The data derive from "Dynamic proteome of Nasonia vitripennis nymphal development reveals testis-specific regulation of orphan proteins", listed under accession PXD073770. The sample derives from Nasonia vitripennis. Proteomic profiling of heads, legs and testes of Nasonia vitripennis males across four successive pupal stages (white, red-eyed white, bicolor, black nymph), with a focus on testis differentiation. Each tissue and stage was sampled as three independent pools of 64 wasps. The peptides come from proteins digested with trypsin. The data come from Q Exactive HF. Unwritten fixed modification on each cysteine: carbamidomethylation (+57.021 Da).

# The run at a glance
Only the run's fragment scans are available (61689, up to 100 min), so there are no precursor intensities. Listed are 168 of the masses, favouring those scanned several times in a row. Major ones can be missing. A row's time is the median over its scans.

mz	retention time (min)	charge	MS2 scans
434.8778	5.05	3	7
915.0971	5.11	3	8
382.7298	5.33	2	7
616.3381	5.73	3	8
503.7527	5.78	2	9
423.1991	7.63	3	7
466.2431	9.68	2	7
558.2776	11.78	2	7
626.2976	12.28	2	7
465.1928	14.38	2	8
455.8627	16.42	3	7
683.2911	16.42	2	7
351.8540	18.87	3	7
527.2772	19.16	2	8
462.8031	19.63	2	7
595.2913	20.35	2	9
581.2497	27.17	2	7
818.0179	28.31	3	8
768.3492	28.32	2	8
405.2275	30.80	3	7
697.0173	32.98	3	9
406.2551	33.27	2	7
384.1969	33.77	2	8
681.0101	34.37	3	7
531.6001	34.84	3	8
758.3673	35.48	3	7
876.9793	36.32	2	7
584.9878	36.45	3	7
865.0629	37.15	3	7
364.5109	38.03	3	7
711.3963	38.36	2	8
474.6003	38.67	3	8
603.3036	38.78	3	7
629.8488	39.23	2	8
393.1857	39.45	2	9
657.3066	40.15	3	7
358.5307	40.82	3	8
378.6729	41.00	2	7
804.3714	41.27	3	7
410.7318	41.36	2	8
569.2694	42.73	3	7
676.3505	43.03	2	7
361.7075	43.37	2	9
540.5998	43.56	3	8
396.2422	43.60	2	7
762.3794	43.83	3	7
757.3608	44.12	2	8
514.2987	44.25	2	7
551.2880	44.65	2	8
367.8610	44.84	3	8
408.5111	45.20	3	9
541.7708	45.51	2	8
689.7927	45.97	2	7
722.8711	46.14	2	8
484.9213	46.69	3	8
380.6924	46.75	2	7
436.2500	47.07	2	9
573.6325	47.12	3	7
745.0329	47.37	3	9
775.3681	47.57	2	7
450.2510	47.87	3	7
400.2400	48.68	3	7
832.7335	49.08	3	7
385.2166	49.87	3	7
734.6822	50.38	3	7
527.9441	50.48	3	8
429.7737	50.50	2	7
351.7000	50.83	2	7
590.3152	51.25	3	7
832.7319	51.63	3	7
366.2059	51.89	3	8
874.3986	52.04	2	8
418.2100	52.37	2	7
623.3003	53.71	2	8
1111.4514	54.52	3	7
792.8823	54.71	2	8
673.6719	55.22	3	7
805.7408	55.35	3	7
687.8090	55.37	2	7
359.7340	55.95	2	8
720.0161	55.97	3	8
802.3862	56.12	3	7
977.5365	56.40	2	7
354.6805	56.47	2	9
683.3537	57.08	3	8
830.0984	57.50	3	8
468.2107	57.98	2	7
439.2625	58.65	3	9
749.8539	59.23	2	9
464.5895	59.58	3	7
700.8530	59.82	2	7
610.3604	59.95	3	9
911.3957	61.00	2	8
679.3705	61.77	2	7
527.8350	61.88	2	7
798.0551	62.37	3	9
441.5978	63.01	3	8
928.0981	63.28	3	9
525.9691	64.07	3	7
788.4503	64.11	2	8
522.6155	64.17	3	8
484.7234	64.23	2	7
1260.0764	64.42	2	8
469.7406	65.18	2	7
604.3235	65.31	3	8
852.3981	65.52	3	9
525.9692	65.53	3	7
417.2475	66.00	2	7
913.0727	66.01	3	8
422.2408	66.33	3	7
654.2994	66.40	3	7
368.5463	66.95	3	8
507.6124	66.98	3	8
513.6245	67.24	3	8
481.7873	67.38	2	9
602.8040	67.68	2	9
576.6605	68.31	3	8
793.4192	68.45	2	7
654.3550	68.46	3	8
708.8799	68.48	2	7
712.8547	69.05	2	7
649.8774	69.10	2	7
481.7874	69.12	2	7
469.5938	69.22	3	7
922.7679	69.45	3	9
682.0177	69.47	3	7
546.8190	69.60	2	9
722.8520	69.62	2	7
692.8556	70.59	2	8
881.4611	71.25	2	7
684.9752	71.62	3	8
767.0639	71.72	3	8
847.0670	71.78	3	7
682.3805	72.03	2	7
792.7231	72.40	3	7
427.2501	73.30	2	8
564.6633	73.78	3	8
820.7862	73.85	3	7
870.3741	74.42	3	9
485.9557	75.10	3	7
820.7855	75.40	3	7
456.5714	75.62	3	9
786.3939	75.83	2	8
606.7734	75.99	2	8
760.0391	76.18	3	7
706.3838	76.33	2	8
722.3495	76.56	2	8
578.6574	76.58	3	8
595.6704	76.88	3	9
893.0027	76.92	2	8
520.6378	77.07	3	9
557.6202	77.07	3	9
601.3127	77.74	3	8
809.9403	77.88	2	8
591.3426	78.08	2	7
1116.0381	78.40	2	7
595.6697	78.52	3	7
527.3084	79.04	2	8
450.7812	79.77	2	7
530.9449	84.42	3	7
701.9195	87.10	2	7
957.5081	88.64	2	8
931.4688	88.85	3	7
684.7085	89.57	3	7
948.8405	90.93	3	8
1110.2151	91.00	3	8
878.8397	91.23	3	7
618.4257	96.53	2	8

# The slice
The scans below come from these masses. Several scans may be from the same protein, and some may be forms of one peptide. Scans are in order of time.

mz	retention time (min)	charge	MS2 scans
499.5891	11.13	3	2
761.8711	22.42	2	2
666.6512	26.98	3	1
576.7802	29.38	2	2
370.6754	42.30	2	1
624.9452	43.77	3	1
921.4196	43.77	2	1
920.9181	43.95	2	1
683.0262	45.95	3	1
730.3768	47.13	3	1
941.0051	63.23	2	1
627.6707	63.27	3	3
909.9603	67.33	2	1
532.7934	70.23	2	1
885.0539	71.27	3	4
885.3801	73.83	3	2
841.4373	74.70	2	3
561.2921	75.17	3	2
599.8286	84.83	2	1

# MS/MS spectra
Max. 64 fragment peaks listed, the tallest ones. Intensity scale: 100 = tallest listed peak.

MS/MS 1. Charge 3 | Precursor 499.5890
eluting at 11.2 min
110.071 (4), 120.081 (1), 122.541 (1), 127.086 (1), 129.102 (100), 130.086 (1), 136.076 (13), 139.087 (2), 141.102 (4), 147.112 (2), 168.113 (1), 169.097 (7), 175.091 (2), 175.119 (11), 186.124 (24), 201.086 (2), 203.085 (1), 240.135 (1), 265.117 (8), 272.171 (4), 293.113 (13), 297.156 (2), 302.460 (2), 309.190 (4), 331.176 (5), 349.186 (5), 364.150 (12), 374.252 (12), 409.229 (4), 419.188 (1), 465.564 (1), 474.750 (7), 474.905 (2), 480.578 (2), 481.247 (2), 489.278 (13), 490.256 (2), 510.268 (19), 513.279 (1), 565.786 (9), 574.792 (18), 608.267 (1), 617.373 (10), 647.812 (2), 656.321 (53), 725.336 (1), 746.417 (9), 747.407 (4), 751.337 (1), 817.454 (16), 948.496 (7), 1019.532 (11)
Fragment assignments: no assignments
Candidate sequences: unknown

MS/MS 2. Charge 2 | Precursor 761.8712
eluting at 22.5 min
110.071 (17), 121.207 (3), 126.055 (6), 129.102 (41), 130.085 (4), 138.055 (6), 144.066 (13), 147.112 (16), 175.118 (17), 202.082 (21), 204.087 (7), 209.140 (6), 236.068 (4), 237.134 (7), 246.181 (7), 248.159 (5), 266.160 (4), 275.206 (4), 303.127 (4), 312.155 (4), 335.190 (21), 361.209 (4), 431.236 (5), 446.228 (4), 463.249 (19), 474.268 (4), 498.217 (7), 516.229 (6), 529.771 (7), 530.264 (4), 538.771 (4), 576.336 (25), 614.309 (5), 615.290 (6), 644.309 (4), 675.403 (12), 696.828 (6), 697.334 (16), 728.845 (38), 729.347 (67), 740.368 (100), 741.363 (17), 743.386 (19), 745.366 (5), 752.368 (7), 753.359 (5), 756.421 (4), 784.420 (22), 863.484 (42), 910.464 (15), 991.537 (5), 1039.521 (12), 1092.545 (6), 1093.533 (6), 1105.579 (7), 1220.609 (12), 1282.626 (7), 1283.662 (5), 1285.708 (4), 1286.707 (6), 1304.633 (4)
Fragment assignments:
mz,ion
147.112,y1 +K
248.159,y2 +T
335.190,y3 +S
463.249,y4 +Q
576.336,y5 +I
675.403,y6 +V
863.484,y8 +TS
991.537,y9 +Q
1105.579,y10 +N
1220.609,y11 +D
202.082,b2 +SN
303.127,b3 +T
129.102,y1-H2O
130.085,y1-NH3
446.228,y4-NH3
1304.633,y12-NH3
753.359,parent-NH3 2+
Candidate sequences:
1) SNTDNQTSVIQSTK, 99%

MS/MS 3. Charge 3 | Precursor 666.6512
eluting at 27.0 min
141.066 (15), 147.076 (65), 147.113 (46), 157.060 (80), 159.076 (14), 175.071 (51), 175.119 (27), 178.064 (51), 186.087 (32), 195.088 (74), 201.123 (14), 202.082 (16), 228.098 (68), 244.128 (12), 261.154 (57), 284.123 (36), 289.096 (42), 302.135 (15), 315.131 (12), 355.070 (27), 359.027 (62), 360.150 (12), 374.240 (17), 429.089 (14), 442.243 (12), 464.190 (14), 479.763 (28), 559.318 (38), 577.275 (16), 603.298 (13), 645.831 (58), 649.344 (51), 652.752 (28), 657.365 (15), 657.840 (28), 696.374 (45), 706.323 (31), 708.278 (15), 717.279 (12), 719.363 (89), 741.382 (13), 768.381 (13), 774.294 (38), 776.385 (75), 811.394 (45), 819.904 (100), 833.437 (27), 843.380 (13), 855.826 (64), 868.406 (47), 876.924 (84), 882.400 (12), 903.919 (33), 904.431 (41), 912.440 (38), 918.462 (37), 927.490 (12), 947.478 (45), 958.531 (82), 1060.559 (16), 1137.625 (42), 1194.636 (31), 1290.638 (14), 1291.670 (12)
Fragment assignments:
mz,ion
147.113,y1 +K
261.154,y2 +N
374.240,y3 +L
559.318,y5 +NA
696.374,y6 +H
833.437,y7 +H
947.478,y8 +N
1060.559,y9 +L
1290.638,y11 +TE
645.831,y11 2+
719.363,y12 2+ +F
776.385,y13 2+ +N
819.904,y14 2+ +S
876.924,y15 2+ +N
912.440,y16 2+ +A
175.071,b2 +SS
360.150,b4 +AN
244.128,y2-NH3
811.394,y14-NH3 2+
868.406,y15-NH3 2+
903.919,y16-NH3 2+
157.060,b2-H2O
228.098,b3-H2O
147.076,a2
141.066,int. SA-H2O
159.076,int. SA
186.087,int. AN
202.082,int. NS
Candidate sequences:
1) SSANSNFTELNHHNALNK, 99%
Further peaks fit a co-eluting peptide: HGPISVAIDASHK [z=2] - b2 195.088, y4 442.243, y7 741.382, y9 927.490, y11 1137.625, y12 1194.636

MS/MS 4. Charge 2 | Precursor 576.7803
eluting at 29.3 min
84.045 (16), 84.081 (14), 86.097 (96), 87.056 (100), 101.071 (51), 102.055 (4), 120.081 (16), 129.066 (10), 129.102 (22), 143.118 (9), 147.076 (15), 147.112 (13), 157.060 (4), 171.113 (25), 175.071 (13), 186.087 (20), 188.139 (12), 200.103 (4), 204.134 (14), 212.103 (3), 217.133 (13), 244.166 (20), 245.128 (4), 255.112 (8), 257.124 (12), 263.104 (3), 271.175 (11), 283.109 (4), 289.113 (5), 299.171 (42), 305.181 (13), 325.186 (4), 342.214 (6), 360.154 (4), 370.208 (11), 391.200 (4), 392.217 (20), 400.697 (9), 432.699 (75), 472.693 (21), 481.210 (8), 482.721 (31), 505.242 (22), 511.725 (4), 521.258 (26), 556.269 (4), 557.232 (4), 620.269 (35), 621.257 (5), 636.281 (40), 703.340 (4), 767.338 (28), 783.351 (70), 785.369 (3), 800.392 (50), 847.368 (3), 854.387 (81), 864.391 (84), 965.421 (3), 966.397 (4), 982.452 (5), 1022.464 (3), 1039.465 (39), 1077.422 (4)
Fragment assignments:
mz,ion
147.112,y1 +K
204.134,y2 +G
305.181,y3 +T
392.217,y4 +S
521.258,y5 +E
636.281,y6 +D
783.351,y7 +F
854.387,y8 +A
982.452,y9 +Q
1039.465,y10 +G
171.113,b2 +LG
299.171,b3 +Q
370.208,b4 +A
129.102,y1-H2O
965.421,y9-NH3
482.721,y9-H2O 2+
511.725,y10-NH3 2+
143.118,a2
271.175,a3
342.214,a4
186.087,int. GQ
200.103,int. QA
257.124,int. GQA
263.104,int. FD
84.045,imm E-H2O
84.081,imm K-NH3
86.097,imm L/I
101.071,imm Q
102.055,imm E
120.081,imm F
Candidate sequences:
1) LGQAFDESTGK, 99%
Further peaks fit a co-eluting peptide: SSNPFDNM[+15.9949]PK [z=2] - b2 175.071, y2 244.166, b3 289.113, y3 391.200, y4 505.242, y5 620.269, y6 767.338, y7 864.391

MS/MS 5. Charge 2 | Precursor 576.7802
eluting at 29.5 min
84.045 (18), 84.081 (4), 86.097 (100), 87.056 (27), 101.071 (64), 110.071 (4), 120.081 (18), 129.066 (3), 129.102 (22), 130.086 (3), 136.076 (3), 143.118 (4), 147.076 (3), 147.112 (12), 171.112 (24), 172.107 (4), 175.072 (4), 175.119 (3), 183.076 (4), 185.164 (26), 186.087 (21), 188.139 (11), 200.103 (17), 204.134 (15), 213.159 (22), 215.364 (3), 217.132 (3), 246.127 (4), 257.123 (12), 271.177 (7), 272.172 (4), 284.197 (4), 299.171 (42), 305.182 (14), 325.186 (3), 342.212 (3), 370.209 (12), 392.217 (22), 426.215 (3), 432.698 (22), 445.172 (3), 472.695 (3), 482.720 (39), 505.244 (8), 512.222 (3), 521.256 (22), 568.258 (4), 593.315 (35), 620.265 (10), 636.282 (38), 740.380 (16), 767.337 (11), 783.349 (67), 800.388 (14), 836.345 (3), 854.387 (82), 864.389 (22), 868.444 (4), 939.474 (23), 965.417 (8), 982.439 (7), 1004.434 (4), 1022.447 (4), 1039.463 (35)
The same precursor as scan 4 and at about the same time. Shared peaks include that scan's y3, y4, y5, y6, y7, y8, y9 and y10.
Fragment assignments:
mz,ion
147.112,y1 +K
204.134,y2 +G
305.182,y3 +T
392.217,y4 +S
521.256,y5 +E
636.282,y6 +D
783.349,y7 +F
854.387,y8 +A
982.439,y9 +Q
1039.463,y10 +G
171.112,b2 +LG
299.171,b3 +Q
370.209,b4 +A
129.102,y1-H2O
130.086,y1-NH3
965.417,y9-NH3
482.720,y9-H2O 2+
1022.447,y10-NH3
143.118,a2
271.177,a3
342.212,a4
172.107,int. QA-CO
186.087,int. GQ
200.103,int. QA
257.123,int. GQA
84.045,imm E-H2O
84.081,imm K-NH3
86.097,imm L/I
101.071,imm Q
120.081,imm F
Candidate sequences:
1) LGQAFDESTGK, 99%
Further peaks fit a co-eluting peptide: IVAQFPSHPR [z=2] - y1 175.119, b2 213.159, y2 272.172, b3 284.197, y5 593.315, y6 740.380, y7 868.444, y8 939.474

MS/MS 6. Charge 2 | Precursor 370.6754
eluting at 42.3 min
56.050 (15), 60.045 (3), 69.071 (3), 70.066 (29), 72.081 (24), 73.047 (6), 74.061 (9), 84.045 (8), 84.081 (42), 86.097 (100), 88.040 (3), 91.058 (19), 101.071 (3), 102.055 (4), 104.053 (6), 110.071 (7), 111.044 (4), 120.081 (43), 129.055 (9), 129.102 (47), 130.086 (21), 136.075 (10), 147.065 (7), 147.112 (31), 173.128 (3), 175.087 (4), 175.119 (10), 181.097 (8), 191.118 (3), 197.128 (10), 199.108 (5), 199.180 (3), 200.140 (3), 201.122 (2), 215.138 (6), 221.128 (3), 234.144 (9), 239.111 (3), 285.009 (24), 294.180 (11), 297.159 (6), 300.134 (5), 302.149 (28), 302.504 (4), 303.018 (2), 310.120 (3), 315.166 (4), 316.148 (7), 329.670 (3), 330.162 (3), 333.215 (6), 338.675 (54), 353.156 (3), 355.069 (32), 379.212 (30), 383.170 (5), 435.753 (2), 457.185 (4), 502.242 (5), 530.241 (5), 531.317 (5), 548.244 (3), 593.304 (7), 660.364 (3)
Fragment assignments: no assignments
Candidate sequences: unidentified

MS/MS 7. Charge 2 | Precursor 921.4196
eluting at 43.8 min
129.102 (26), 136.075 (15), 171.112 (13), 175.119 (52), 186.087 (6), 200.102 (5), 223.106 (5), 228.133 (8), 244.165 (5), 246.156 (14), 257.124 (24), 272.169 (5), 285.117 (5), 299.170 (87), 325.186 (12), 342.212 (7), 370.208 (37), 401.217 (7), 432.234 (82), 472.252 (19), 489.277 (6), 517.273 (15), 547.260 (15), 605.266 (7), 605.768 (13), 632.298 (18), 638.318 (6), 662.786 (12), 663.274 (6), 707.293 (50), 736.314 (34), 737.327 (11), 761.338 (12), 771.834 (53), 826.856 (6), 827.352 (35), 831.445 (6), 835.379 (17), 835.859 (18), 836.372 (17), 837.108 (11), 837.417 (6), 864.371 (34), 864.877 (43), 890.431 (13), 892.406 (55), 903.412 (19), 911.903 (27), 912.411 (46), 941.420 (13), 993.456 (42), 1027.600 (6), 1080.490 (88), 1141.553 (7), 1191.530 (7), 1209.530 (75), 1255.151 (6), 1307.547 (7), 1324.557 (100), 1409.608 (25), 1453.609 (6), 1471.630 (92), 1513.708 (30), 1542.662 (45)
Fragment assignments:
mz,ion
175.119,y1 +R
246.156,y2 +A
432.234,y3 +W
547.260,y4 +D
707.293,y5 +C
835.379,y6 +K
892.406,y7 +G
993.456,y8 +T
1080.490,y9 +S
1209.530,y10 +E
605.266,y10 2+
1324.557,y11 +D
662.786,y11 2+
1471.630,y12 +F
736.314,y12 2+
1542.662,y13 +A
771.834,y13 2+
835.859,y14 2+ +Q
864.371,y15 2+ +G
171.112,b2 +LG
299.170,b3 +Q
370.208,b4 +A
517.273,b5 +F
632.298,b6 +D
761.338,b7 +E
1409.608,b13
1191.530,y10-H2O
1307.547,y11-NH3
1453.609,y12-H2O
826.856,y14-H2O 2+
827.352,y14-NH3 2+
342.212,a4
489.277,a5
911.903,parent-H2O 2+
912.411,parent-NH3 2+
186.087,int. GQ
200.102,int. QA
257.124,int. GQA
605.768,y10 2+ 13C
864.877,y15 2+ 13C
Candidate sequences:
1) LGQAFDESTGKCDWAR at M+1, 99%

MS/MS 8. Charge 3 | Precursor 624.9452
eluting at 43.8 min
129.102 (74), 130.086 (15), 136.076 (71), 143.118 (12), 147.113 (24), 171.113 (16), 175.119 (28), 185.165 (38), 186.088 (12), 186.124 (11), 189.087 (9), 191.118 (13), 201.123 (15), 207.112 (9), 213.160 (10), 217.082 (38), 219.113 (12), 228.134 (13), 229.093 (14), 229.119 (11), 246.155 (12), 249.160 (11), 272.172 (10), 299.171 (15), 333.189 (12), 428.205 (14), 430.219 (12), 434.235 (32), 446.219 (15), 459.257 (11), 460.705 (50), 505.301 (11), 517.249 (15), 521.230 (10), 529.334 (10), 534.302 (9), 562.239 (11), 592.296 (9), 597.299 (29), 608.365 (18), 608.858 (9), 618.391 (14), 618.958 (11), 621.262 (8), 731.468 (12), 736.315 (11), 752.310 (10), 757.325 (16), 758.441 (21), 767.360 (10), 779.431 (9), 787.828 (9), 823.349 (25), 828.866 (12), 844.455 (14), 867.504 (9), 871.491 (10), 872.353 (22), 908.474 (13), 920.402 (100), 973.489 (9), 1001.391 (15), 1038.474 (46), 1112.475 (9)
Fragment assignments:
mz,ion
175.119,y1 +R
246.155,y2 +A
1112.475,y9
621.262,y10 2+ +E
752.310,y12 2+ +FD
787.828,y13 2+ +A
171.113,b2 +LG
299.171,b3 +Q
143.118,a2
Candidate sequences:
1) LGQAFDESTGKCDW[+31.9898]AR, 35%
2) another sequence or form, 65%

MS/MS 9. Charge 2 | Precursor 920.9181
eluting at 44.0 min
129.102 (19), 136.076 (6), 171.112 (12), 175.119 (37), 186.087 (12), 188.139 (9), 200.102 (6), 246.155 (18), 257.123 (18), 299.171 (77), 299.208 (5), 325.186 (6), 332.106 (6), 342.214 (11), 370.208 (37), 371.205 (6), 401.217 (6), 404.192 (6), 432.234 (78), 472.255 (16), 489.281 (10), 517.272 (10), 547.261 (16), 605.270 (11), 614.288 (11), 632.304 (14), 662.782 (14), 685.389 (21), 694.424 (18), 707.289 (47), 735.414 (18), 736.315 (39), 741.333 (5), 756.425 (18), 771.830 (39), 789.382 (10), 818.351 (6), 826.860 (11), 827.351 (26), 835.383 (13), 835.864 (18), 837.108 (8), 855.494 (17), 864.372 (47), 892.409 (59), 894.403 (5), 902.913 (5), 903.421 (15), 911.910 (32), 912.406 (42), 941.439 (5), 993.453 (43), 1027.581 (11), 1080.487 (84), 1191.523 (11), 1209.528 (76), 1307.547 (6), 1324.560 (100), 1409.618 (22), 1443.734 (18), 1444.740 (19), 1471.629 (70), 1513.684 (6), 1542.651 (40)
Compared with scan 4, the neutral mass is about 688.28 Da heavier. Shared peaks include that scan's b2, b3 and b4. Shifted by that mass: scan 4's y1 to 835.383 (y6 here), y2 to 892.409 (y7 here), y3 to 993.453 (y8 here), y4 to 1080.487 (y9 here), y5 to 1209.528 (y10 here).
Fragment assignments:
mz,ion
175.119,y1 +R
246.155,y2 +A
432.234,y3 +W
547.261,y4 +D
707.289,y5 +C
835.383,y6 +K
892.409,y7 +G
993.453,y8 +T
1080.487,y9 +S
1209.528,y10 +E
605.270,y10 2+
1324.560,y11 +D
662.782,y11 2+
1471.629,y12 +F
736.315,y12 2+
1542.651,y13 +A
771.830,y13 2+
835.864,y14 2+ +Q
864.372,y15 2+ +G
171.112,b2 +LG
299.171,b3 +Q
370.208,b4 +A
517.272,b5 +F
632.304,b6 +D
818.351,y6-NH3
1191.523,y10-H2O
826.860,y14-H2O 2+
827.351,y14-NH3 2+
614.288,b6-H2O
342.214,a4
489.281,a5
911.910,parent-H2O 2+
912.406,parent-NH3 2+
186.087,int. GQ
200.102,int. QA
257.123,int. GQA
332.106,int. DES
404.192,int. GQAF
Candidate sequences:
1) LGQAFDESTGKCDWAR, 99%

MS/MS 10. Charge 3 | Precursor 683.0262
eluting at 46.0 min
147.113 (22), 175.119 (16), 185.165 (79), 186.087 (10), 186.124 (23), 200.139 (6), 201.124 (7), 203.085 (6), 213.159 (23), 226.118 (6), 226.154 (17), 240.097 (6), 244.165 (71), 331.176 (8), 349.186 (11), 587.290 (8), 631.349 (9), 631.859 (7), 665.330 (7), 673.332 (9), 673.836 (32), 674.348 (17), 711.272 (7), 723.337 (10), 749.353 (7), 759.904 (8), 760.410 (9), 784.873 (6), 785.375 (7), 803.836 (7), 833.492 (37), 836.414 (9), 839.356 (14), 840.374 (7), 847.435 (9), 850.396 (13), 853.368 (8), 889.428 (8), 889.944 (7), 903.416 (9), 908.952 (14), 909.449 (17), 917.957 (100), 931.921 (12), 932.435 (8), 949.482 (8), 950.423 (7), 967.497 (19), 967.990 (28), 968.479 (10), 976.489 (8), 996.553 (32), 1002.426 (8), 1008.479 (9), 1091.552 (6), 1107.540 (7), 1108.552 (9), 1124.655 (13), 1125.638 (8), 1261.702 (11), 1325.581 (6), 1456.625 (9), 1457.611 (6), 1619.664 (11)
Fragment assignments:
mz,ion
175.119,y1 +R
833.492,y7
996.553,y8 +Y
1124.655,y9 +K
1261.702,y10 +H
631.349,y10 2+
759.904,y13 2+ +AAD
917.957,y17 2+
967.497,y18 2+ +V
213.159,b2 +IV
908.952,y17-H2O 2+
909.449,y17-NH3 2+
185.165,a2
760.410,y13 2+ 13C
967.990,y18 2+ 13C
Candidate sequences:
1) IVGGSDAADHKYPYVVSIR, 90%

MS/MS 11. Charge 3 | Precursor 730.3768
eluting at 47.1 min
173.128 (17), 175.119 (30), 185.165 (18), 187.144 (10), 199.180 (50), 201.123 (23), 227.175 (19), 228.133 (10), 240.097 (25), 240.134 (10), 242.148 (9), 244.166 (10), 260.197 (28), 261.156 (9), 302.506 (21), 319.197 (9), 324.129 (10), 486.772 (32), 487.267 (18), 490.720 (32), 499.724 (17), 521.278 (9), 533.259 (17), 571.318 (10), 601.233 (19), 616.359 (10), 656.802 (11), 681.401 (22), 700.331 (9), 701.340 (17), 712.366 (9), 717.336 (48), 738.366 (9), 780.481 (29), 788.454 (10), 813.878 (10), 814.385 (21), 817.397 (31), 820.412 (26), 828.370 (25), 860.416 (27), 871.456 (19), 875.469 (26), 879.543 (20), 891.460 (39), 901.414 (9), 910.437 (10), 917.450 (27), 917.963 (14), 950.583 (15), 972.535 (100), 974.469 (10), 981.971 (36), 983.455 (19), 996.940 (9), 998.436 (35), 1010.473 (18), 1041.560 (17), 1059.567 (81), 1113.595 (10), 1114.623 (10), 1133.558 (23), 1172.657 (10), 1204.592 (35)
Fragment assignments:
mz,ion
175.119,y1 +R
571.318,y5
871.456,y8 +SNV
1041.560,y10 +GL
521.278,y10 2+
738.366,y13 2+ +HCH
817.397,y15 2+ +SA
917.450,y17 2+ +SI
981.971,y18 2+ +E
227.175,b2 +LL
901.414,b17-NH3 2+
199.180,a2
Candidate sequences:
1) LLESISAHCHGLSNVAEPVR, 90%

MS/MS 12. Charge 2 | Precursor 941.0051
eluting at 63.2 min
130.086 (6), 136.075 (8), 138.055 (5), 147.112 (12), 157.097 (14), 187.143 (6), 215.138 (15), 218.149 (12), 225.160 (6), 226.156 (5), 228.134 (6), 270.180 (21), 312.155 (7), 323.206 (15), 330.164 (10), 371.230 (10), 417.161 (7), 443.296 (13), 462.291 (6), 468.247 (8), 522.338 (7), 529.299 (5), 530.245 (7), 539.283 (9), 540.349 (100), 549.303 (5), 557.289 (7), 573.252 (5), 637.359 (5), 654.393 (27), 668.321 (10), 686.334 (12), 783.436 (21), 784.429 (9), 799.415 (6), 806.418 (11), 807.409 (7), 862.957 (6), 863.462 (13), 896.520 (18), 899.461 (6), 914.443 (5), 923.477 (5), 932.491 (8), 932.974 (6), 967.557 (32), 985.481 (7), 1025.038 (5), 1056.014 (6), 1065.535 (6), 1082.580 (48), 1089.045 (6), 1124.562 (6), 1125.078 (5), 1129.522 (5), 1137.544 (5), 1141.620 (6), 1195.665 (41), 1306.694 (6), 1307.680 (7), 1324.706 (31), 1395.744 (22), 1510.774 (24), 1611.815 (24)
Fragment assignments:
mz,ion
147.112,y1 +K
218.149,y2 +A
443.296,y4 +PK
540.349,y5 +P
654.393,y6 +N
783.436,y7 +E
896.520,y8 +L
967.557,y9 +A
1082.580,y10 +D
1195.665,y11 +L
1324.706,y12 +E
1395.744,y13 +A
1510.774,y14 +D
1611.815,y15 +T
806.418,y15 2+
862.957,y16 2+ +L
157.097,b2 +GV
270.180,b3 +L
371.230,b4 +T
557.289,b6 +DA
686.334,b7 +E
799.415,b8 +L
914.443,b9 +D
985.481,b10 +A
130.086,y1-NH3
637.359,y6-NH3
1306.694,y12-H2O
1307.680,y12-NH3
468.247,b5-H2O
539.283,b6-H2O
668.321,b7-H2O
529.299,a6
932.491,parent-NH3 2+
187.143,int. LT-CO
215.138,int. LT
226.156,int. PK
312.155,int. LTD-H2O
323.206,int. PPK
330.164,int. LTD
417.161,int. TDAE
863.462,y16 2+ 13C
Candidate sequences:
1) GVLTDAELDALENPPKAK, 99%

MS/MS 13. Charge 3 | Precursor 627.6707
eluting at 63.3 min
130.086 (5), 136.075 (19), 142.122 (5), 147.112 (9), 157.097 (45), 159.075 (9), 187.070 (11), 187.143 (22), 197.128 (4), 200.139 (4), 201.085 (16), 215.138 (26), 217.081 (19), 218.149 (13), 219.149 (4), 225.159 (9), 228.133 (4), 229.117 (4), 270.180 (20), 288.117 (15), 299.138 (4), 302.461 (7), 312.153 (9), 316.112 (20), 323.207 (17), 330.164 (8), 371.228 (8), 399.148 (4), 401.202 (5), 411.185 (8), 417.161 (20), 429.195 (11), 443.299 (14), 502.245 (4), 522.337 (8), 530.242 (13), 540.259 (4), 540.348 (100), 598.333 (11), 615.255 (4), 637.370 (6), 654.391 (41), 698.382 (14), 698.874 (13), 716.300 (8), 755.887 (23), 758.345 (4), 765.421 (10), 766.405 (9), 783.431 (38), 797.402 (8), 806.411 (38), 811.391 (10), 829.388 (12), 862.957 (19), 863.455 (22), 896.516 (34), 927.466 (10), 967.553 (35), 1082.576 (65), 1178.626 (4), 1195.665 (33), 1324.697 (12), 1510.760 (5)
Same neutral mass as scan 12, at another charge and at about the same time. The peaks in common include scan 12's y8, y9, y10, y11, y12, y14, y15 2+ and y16 2+.
Fragment assignments:
mz,ion
147.112,y1 +K
218.149,y2 +A
443.299,y4 +PK
540.348,y5 +P
654.391,y6 +N
783.431,y7 +E
896.516,y8 +L
967.553,y9 +A
1082.576,y10 +D
1195.665,y11 +L
598.333,y11 2+
1324.697,y12 +E
698.382,y13 2+ +A
1510.760,y14 +D
755.887,y14 2+
806.411,y15 2+ +T
862.957,y16 2+ +L
157.097,b2 +GV
270.180,b3 +L
371.228,b4 +T
130.086,y1-NH3
200.139,y2-H2O
637.370,y6-NH3
765.421,y7-H2O
766.405,y7-NH3
1178.626,y11-NH3
797.402,y15-H2O 2+
159.075,int. DA-CO
187.070,int. DA
187.143,int. LT-CO
197.128,int. LT-H2O
201.085,int. AE
215.138,int. LT
217.081,int. TD
229.117,int. LD
288.117,int. TDA
312.153,int. LTD-H2O
316.112,int. DAE
323.207,int. PPK
330.164,int. LTD
401.202,int. LTDA
417.161,int. TDAE
429.195,int. DAEL
863.455,y16 2+ 13C
Candidate sequences:
1) GVLTDAELDALENPPKAK, 99%

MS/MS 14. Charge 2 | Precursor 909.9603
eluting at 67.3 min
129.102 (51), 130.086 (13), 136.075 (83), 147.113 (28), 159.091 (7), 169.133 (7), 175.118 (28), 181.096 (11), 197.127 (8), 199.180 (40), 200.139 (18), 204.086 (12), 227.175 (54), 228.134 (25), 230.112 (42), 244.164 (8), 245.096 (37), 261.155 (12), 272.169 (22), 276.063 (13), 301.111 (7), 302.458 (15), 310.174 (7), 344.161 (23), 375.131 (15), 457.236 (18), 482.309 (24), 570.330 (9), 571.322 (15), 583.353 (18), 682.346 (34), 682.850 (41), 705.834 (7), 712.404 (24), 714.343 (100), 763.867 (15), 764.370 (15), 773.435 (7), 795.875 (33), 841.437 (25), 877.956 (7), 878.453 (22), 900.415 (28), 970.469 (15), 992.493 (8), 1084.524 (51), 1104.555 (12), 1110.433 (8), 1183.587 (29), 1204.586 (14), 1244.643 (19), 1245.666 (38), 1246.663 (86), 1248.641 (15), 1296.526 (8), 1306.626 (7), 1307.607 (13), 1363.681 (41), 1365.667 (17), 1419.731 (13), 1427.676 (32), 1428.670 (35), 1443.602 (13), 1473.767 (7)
Fragment assignments:
mz,ion
175.118,y1 +R
272.169,y2 +P
482.309,y4 +PL
583.353,y5 +T
712.404,y6 +E
841.437,y7 +E
970.469,y8 +E
1084.524,y9 +N
1183.587,y10 +V
1427.676,y12 +PM[+15.9949]
714.343,y12 2+
795.875,y13 2+ +Y
227.175,b2 +LL
1363.681,y12-CH4SO
682.346,y12-CH4SO 2+
705.834,y12-NH3 2+
570.330,b5-CH4SO
199.180,a2
344.161,int. PM[+15.9949]V
136.075,imm Y
682.850,y12-CH4SO 2+ 13C
1428.670,y12 13C
Candidate sequences:
1) LLYPM[+15.9949]VNEEETPLPR at M+2, 98%

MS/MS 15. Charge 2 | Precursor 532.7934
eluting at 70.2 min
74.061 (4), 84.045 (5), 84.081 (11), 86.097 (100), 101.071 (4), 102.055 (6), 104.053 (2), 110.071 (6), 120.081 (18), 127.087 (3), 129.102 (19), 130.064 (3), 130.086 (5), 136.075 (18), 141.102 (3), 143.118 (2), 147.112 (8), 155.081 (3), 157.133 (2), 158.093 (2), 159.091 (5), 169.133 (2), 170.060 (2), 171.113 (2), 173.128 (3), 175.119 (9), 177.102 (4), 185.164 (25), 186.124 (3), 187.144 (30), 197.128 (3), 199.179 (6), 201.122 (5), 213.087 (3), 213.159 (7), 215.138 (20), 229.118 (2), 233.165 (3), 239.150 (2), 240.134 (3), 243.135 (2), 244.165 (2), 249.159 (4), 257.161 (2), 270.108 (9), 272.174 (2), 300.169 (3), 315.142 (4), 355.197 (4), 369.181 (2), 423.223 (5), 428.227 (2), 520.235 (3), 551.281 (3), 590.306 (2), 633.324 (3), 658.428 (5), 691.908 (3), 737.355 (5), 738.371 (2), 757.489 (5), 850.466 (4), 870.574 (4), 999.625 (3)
Fragment assignments:
mz,ion
423.223,y3 +KFE
551.281,y4 +Q
737.355,y5 +W
369.181,y5 2+
215.138,b2 +TL
197.128,b2-H2O
74.061,a1
187.144,a2
257.161,int. QK
272.174,int. IW-CO
300.169,int. IW
315.142,int. WQ
428.227,int. IWQ
590.306,int. WQKF
84.045,imm E-H2O
84.081,imm K-NH3
86.097,imm L/I
101.071,imm Q
102.055,imm E
120.081,imm F
159.091,imm W
Candidate sequences:
1) TLIWQKFE, 99%

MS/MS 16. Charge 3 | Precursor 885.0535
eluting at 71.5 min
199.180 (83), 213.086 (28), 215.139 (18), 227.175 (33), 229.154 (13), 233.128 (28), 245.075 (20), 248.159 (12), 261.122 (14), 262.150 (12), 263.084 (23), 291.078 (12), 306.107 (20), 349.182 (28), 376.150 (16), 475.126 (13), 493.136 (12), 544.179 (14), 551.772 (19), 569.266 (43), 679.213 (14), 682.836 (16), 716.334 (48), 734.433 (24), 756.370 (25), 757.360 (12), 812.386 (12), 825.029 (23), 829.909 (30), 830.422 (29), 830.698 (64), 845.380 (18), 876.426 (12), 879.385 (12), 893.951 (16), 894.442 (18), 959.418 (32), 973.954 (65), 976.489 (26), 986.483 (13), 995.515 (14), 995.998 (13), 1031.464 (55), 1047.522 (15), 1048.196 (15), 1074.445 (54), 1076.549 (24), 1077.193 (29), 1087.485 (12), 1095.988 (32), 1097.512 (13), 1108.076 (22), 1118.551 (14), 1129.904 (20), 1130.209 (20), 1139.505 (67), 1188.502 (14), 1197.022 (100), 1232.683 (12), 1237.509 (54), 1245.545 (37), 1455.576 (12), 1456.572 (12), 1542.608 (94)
Fragment assignments:
mz,ion
551.772,y9 2+
682.836,y11 2+ +YV
756.370,y12 2+ +F
829.909,y13 2+ +F
893.951,y14 2+ +Q
973.954,y15 2+ +C
1031.464,y16 2+ +D
1095.988,y17 2+ +E
1139.505,y18 2+ +S
1197.022,y19 2+ +D
1245.545,y20 2+ +P
830.698,y20 3+
261.122,b2 +YP
376.150,b3 +D
812.386,y7-NH3
1087.485,y17-NH3 2+
1188.502,y19-NH3 2+
233.128,a2
879.385,parent-NH3 3+
Candidate sequences:
1) YPDSEDCQFFYVCINGETPRR, 99%

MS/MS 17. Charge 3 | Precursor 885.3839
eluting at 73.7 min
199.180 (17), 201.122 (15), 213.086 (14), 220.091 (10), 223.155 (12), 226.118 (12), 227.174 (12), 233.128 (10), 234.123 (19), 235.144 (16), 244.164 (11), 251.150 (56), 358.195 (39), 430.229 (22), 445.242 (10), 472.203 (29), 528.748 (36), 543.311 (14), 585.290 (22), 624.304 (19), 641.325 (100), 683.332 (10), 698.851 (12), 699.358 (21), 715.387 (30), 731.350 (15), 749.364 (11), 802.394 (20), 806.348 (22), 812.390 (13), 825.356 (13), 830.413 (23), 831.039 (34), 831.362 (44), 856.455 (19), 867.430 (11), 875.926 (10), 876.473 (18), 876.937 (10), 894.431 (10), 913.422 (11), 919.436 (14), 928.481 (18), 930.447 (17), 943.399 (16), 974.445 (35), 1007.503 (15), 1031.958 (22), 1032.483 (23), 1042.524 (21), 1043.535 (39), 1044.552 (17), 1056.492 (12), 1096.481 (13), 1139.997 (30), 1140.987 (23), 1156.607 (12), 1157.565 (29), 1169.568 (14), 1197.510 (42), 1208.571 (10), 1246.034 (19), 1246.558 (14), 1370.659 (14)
Compared with scan 16, the neutral mass is about 0.99 Da heavier. Moved by the same mass, divided by the ion's charge: scan 16's y11 2+ to 683.332, y14 2+ to 894.431, y15 2+ to 974.445, y16 2+ to 1031.958, y17 2+ to 1096.481.
Fragment assignments:
mz,ion
715.387,y6
358.195,y6 2+
830.413,y7 +N[+0.9840]
683.332,y11 2+
894.431,y14 2+ +QFF
974.445,y15 2+ +C
1031.958,y16 2+ +D
1096.481,y17 2+ +E
1139.997,y18 2+ +S
1197.510,y19 2+ +D
1246.034,y20 2+ +P
233.128,a2
Candidate sequences:
1) YPDSEDCQFFYVCIN[+0.9840]GETPRR, 98%

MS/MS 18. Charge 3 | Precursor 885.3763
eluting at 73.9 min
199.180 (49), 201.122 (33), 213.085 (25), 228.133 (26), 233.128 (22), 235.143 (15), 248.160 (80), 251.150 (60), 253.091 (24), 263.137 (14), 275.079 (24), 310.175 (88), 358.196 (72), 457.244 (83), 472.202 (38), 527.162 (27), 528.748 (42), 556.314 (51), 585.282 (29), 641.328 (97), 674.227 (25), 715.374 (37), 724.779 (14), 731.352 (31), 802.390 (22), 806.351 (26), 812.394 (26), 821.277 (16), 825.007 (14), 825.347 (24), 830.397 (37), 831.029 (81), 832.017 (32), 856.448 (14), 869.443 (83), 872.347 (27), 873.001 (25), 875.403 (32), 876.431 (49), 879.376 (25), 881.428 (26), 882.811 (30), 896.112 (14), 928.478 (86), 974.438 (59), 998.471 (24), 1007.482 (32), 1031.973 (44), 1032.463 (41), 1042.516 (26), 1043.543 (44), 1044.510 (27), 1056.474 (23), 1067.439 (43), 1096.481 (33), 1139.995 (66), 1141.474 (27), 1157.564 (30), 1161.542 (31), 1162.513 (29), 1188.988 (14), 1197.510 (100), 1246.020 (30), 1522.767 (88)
Same precursor as scan 17 and at about the same time. The peaks in common include that scan's y6 2+, y7, y15 2+, y16 2+, y17 2+, y18 2+, y19 2+ and y20 2+.
Fragment assignments:
mz,ion
715.374,y6
358.196,y6 2+
830.397,y7 +N[+0.9840]
974.438,y15 2+
1031.973,y16 2+ +D
1096.481,y17 2+ +E
1139.995,y18 2+ +S
1197.510,y19 2+ +D
1246.020,y20 2+ +P
831.029,y20 3+
641.328,y5-NH3
812.394,y7-H2O
1188.988,y19-NH3 2+
233.128,a2
879.376,parent-H2O 3+
Candidate sequences:
1) YPDSEDCQFFYVCIN[+0.9840]GETPRR, 65%
2) another sequence or form, 35%

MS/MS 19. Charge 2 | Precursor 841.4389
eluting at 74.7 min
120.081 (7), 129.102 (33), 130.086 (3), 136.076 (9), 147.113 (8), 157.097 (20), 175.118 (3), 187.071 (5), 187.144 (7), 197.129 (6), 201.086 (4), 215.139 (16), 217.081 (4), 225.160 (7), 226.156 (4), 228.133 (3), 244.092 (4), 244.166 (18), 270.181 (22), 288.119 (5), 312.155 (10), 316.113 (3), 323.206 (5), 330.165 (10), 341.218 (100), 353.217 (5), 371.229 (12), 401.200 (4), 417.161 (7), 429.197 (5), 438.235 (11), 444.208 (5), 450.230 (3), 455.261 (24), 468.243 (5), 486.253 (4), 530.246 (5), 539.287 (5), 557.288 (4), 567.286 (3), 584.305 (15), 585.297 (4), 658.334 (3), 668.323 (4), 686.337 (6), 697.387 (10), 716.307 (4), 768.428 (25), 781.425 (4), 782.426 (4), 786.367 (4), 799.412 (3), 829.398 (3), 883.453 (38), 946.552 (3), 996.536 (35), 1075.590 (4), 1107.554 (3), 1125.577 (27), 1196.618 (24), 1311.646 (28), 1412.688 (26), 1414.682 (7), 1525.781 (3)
Against scan 13, this peptide measures about 199.13 Da lighter. Recurring here: scan 13's b2, b3, b4 and y1. Shifted by that mass: scan 13's y4 to 244.166 (y2 here), y5 to 341.218 (y3 here), y6 to 455.261 (y4 here), y7 to 584.305 (y5 here), y8 to 697.387 (y6 here).
Fragment assignments:
mz,ion
147.113,y1 +K
244.166,y2 +P
341.218,y3 +P
455.261,y4 +N
584.305,y5 +E
697.387,y6 +L
768.428,y7 +A
883.453,y8 +D
996.536,y9 +L
1125.577,y10 +E
1196.618,y11 +A
1311.646,y12 +D
1412.688,y13 +T
1525.781,y14 +L
157.097,b2 +GV
270.181,b3 +L
371.229,b4 +T
486.253,b5 +D
557.288,b6 +A
686.337,b7 +E
799.412,b8 +L
130.086,y1-NH3
226.156,y2-H2O
323.206,y3-H2O
438.235,y4-NH3
353.217,b4-H2O
468.243,b5-H2O
539.287,b6-H2O
668.323,b7-H2O
129.102,a2
187.071,int. DA
187.144,int. LT-CO
197.129,int. LT-H2O
201.086,int. AE
215.139,int. LT
217.081,int. TD
244.092,int. EN
288.119,int. TDA
312.155,int. LTD-H2O
316.113,int. DAE
330.165,int. LTD
401.200,int. LTDA
417.161,int. TDAE
429.197,int. DAEL
Candidate sequences:
1) GVLTDAELDALENPPK, 99%

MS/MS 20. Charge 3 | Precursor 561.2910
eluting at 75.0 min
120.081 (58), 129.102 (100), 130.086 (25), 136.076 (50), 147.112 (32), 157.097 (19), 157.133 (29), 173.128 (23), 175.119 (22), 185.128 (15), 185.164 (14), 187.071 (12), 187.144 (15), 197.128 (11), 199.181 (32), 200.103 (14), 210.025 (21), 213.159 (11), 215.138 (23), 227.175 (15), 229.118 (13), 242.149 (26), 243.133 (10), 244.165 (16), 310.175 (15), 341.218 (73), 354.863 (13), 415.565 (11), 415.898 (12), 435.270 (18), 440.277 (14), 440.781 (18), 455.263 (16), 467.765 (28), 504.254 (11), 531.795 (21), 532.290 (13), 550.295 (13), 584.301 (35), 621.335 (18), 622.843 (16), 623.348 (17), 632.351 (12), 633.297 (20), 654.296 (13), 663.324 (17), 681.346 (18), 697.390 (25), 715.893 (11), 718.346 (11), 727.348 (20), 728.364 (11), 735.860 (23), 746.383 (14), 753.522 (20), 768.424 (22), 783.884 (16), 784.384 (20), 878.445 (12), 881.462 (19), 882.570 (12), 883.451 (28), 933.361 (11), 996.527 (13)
The same neutral mass as scan 19, in a different charge state and at about the same time. Shared peaks include scan 19's y2, y3, y4, y5, y6, y7, y8 and y9.
Fragment assignments:
mz,ion
147.112,y1 +K
244.165,y2 +P
341.218,y3 +P
455.263,y4 +N
584.301,y5 +E
697.390,y6 +L
768.424,y7 +A
883.451,y8 +D
996.527,y9 +L
157.097,b2 +GV
130.086,y1-NH3
129.102,a2
Candidate sequences:
1) GVLTDAELDALENPPK, 99%

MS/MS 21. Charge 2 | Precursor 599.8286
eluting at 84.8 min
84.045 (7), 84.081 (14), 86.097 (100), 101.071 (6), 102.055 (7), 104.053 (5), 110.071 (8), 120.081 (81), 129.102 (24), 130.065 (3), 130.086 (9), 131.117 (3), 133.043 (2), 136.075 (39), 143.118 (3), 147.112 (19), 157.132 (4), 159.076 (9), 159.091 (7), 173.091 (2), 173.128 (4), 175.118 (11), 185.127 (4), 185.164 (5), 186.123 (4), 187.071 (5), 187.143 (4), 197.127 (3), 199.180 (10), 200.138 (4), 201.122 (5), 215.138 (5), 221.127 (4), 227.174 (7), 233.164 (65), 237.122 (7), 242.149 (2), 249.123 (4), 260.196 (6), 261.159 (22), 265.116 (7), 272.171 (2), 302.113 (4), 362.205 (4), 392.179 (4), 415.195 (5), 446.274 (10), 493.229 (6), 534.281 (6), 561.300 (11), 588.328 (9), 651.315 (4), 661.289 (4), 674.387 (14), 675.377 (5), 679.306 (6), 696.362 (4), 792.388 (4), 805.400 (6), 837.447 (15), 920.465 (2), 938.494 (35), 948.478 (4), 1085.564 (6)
Fragment assignments:
mz,ion
147.112,y1 +K
260.196,y2 +I
446.274,y3 +W
561.300,y4 +D
674.387,y5 +L
837.447,y6 +Y
938.494,y7 +T
1085.564,y8 +F
261.159,b2 +LF
362.205,b3 +T
129.102,y1-H2O
130.086,y1-NH3
534.281,y8-H2O 2+
233.164,a2
221.127,int. FT-CO
237.122,int. TY-CO
249.123,int. FT
265.116,int. TY
302.113,int. DW
392.179,int. YLD
415.195,int. LDW
493.229,int. TYLD
84.081,imm K-NH3
86.097,imm L/I
120.081,imm F
136.075,imm Y
159.091,imm W
Candidate sequences:
1) LFTYLDWIK, 99%

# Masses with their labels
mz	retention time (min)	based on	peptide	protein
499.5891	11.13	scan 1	unlabelled	-
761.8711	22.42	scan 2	SNTDNQTSVIQSTK	Ran-binding protein 9 (A0A7M7Q309)
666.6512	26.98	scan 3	SSANSNFTELNHHNALNK	Ran-binding protein 9 (A0A7M7Q309)
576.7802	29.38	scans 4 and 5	LGQAFDESTGK	Chitin-binding type-2 domain-containing protein (A0A7M6UF35)
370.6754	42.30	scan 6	unlabelled	-
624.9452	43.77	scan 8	LGQAFDESTGKCDW[+31.9898]AR (only a guess)	Chitin-binding type-2 domain-containing protein (A0A7M6UF35), if the peptide is right
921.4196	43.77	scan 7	LGQAFDESTGKCDWAR at M+1	Chitin-binding type-2 domain-containing protein (A0A7M6UF35)
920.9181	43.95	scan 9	LGQAFDESTGKCDWAR	Chitin-binding type-2 domain-containing protein (A0A7M6UF35)
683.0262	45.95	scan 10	IVGGSDAADHKYPYVVSIR	Peptidase S1 domain-containing protein (A0A7M7IYP1)
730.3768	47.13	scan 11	LLESISAHCHGLSNVAEPVR	Methyltransferase-like 26 (A0A7M7H1V5)
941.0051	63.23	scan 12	GVLTDAELDALENPPKAK	Chitin-binding type-2 domain-containing protein (A0A7M6UF35)
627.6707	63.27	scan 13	GVLTDAELDALENPPKAK	Chitin-binding type-2 domain-containing protein (A0A7M6UF35)
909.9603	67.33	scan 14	LLYPM[+15.9949]VNEEETPLPR at M+2	Ran-binding protein 9 (A0A7M7Q309)
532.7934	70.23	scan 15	TLIWQKFE	Methyltransferase-like 26 (A0A7M7H1V5)
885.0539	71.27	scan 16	YPDSEDCQFFYVCINGETPRR	Chitin-binding type-2 domain-containing protein (A0A7M6UF35)
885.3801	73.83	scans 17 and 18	YPDSEDCQFFYVCIN[+0.9840]GETPRR	Chitin-binding type-2 domain-containing protein (A0A7M6UF35)
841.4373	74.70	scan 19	GVLTDAELDALENPPK	Chitin-binding type-2 domain-containing protein (A0A7M6UF35)
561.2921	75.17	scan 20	GVLTDAELDALENPPK	Chitin-binding type-2 domain-containing protein (A0A7M6UF35)
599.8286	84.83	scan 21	LFTYLDWIK	Peptidase S1 domain-containing protein (A0A7M7IYP1)

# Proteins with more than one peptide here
- Scans 2, 3 and 14: 3 peptides of Ran-binding protein 9 (A0A7M7Q309). These scans cover residues 28-42, 339-352 and 357-374 of its 576 residues.
- Scans 4, 5, 7, 9, 12, 13, 16, 17, 19 and 20: 5 peptides of Chitin-binding type-2 domain-containing protein (A0A7M6UF35). These scans cover residues 264-284, 289-304 and 315-332 of its 351 residues. Scans 8 and 18 may belong here too.
- Scans 10 and 21: 2 peptides of Peptidase S1 domain-containing protein (100679104, A0A7M7IYP1). These scans cover residues 19-37 and 235-243 of its 249 residues.
- Scans 11 and 15: 2 peptides of Methyltransferase-like 26 (103315390, A0A7M7H1V5). These scans cover residues 81-100 and 215-222 of its 222 residues.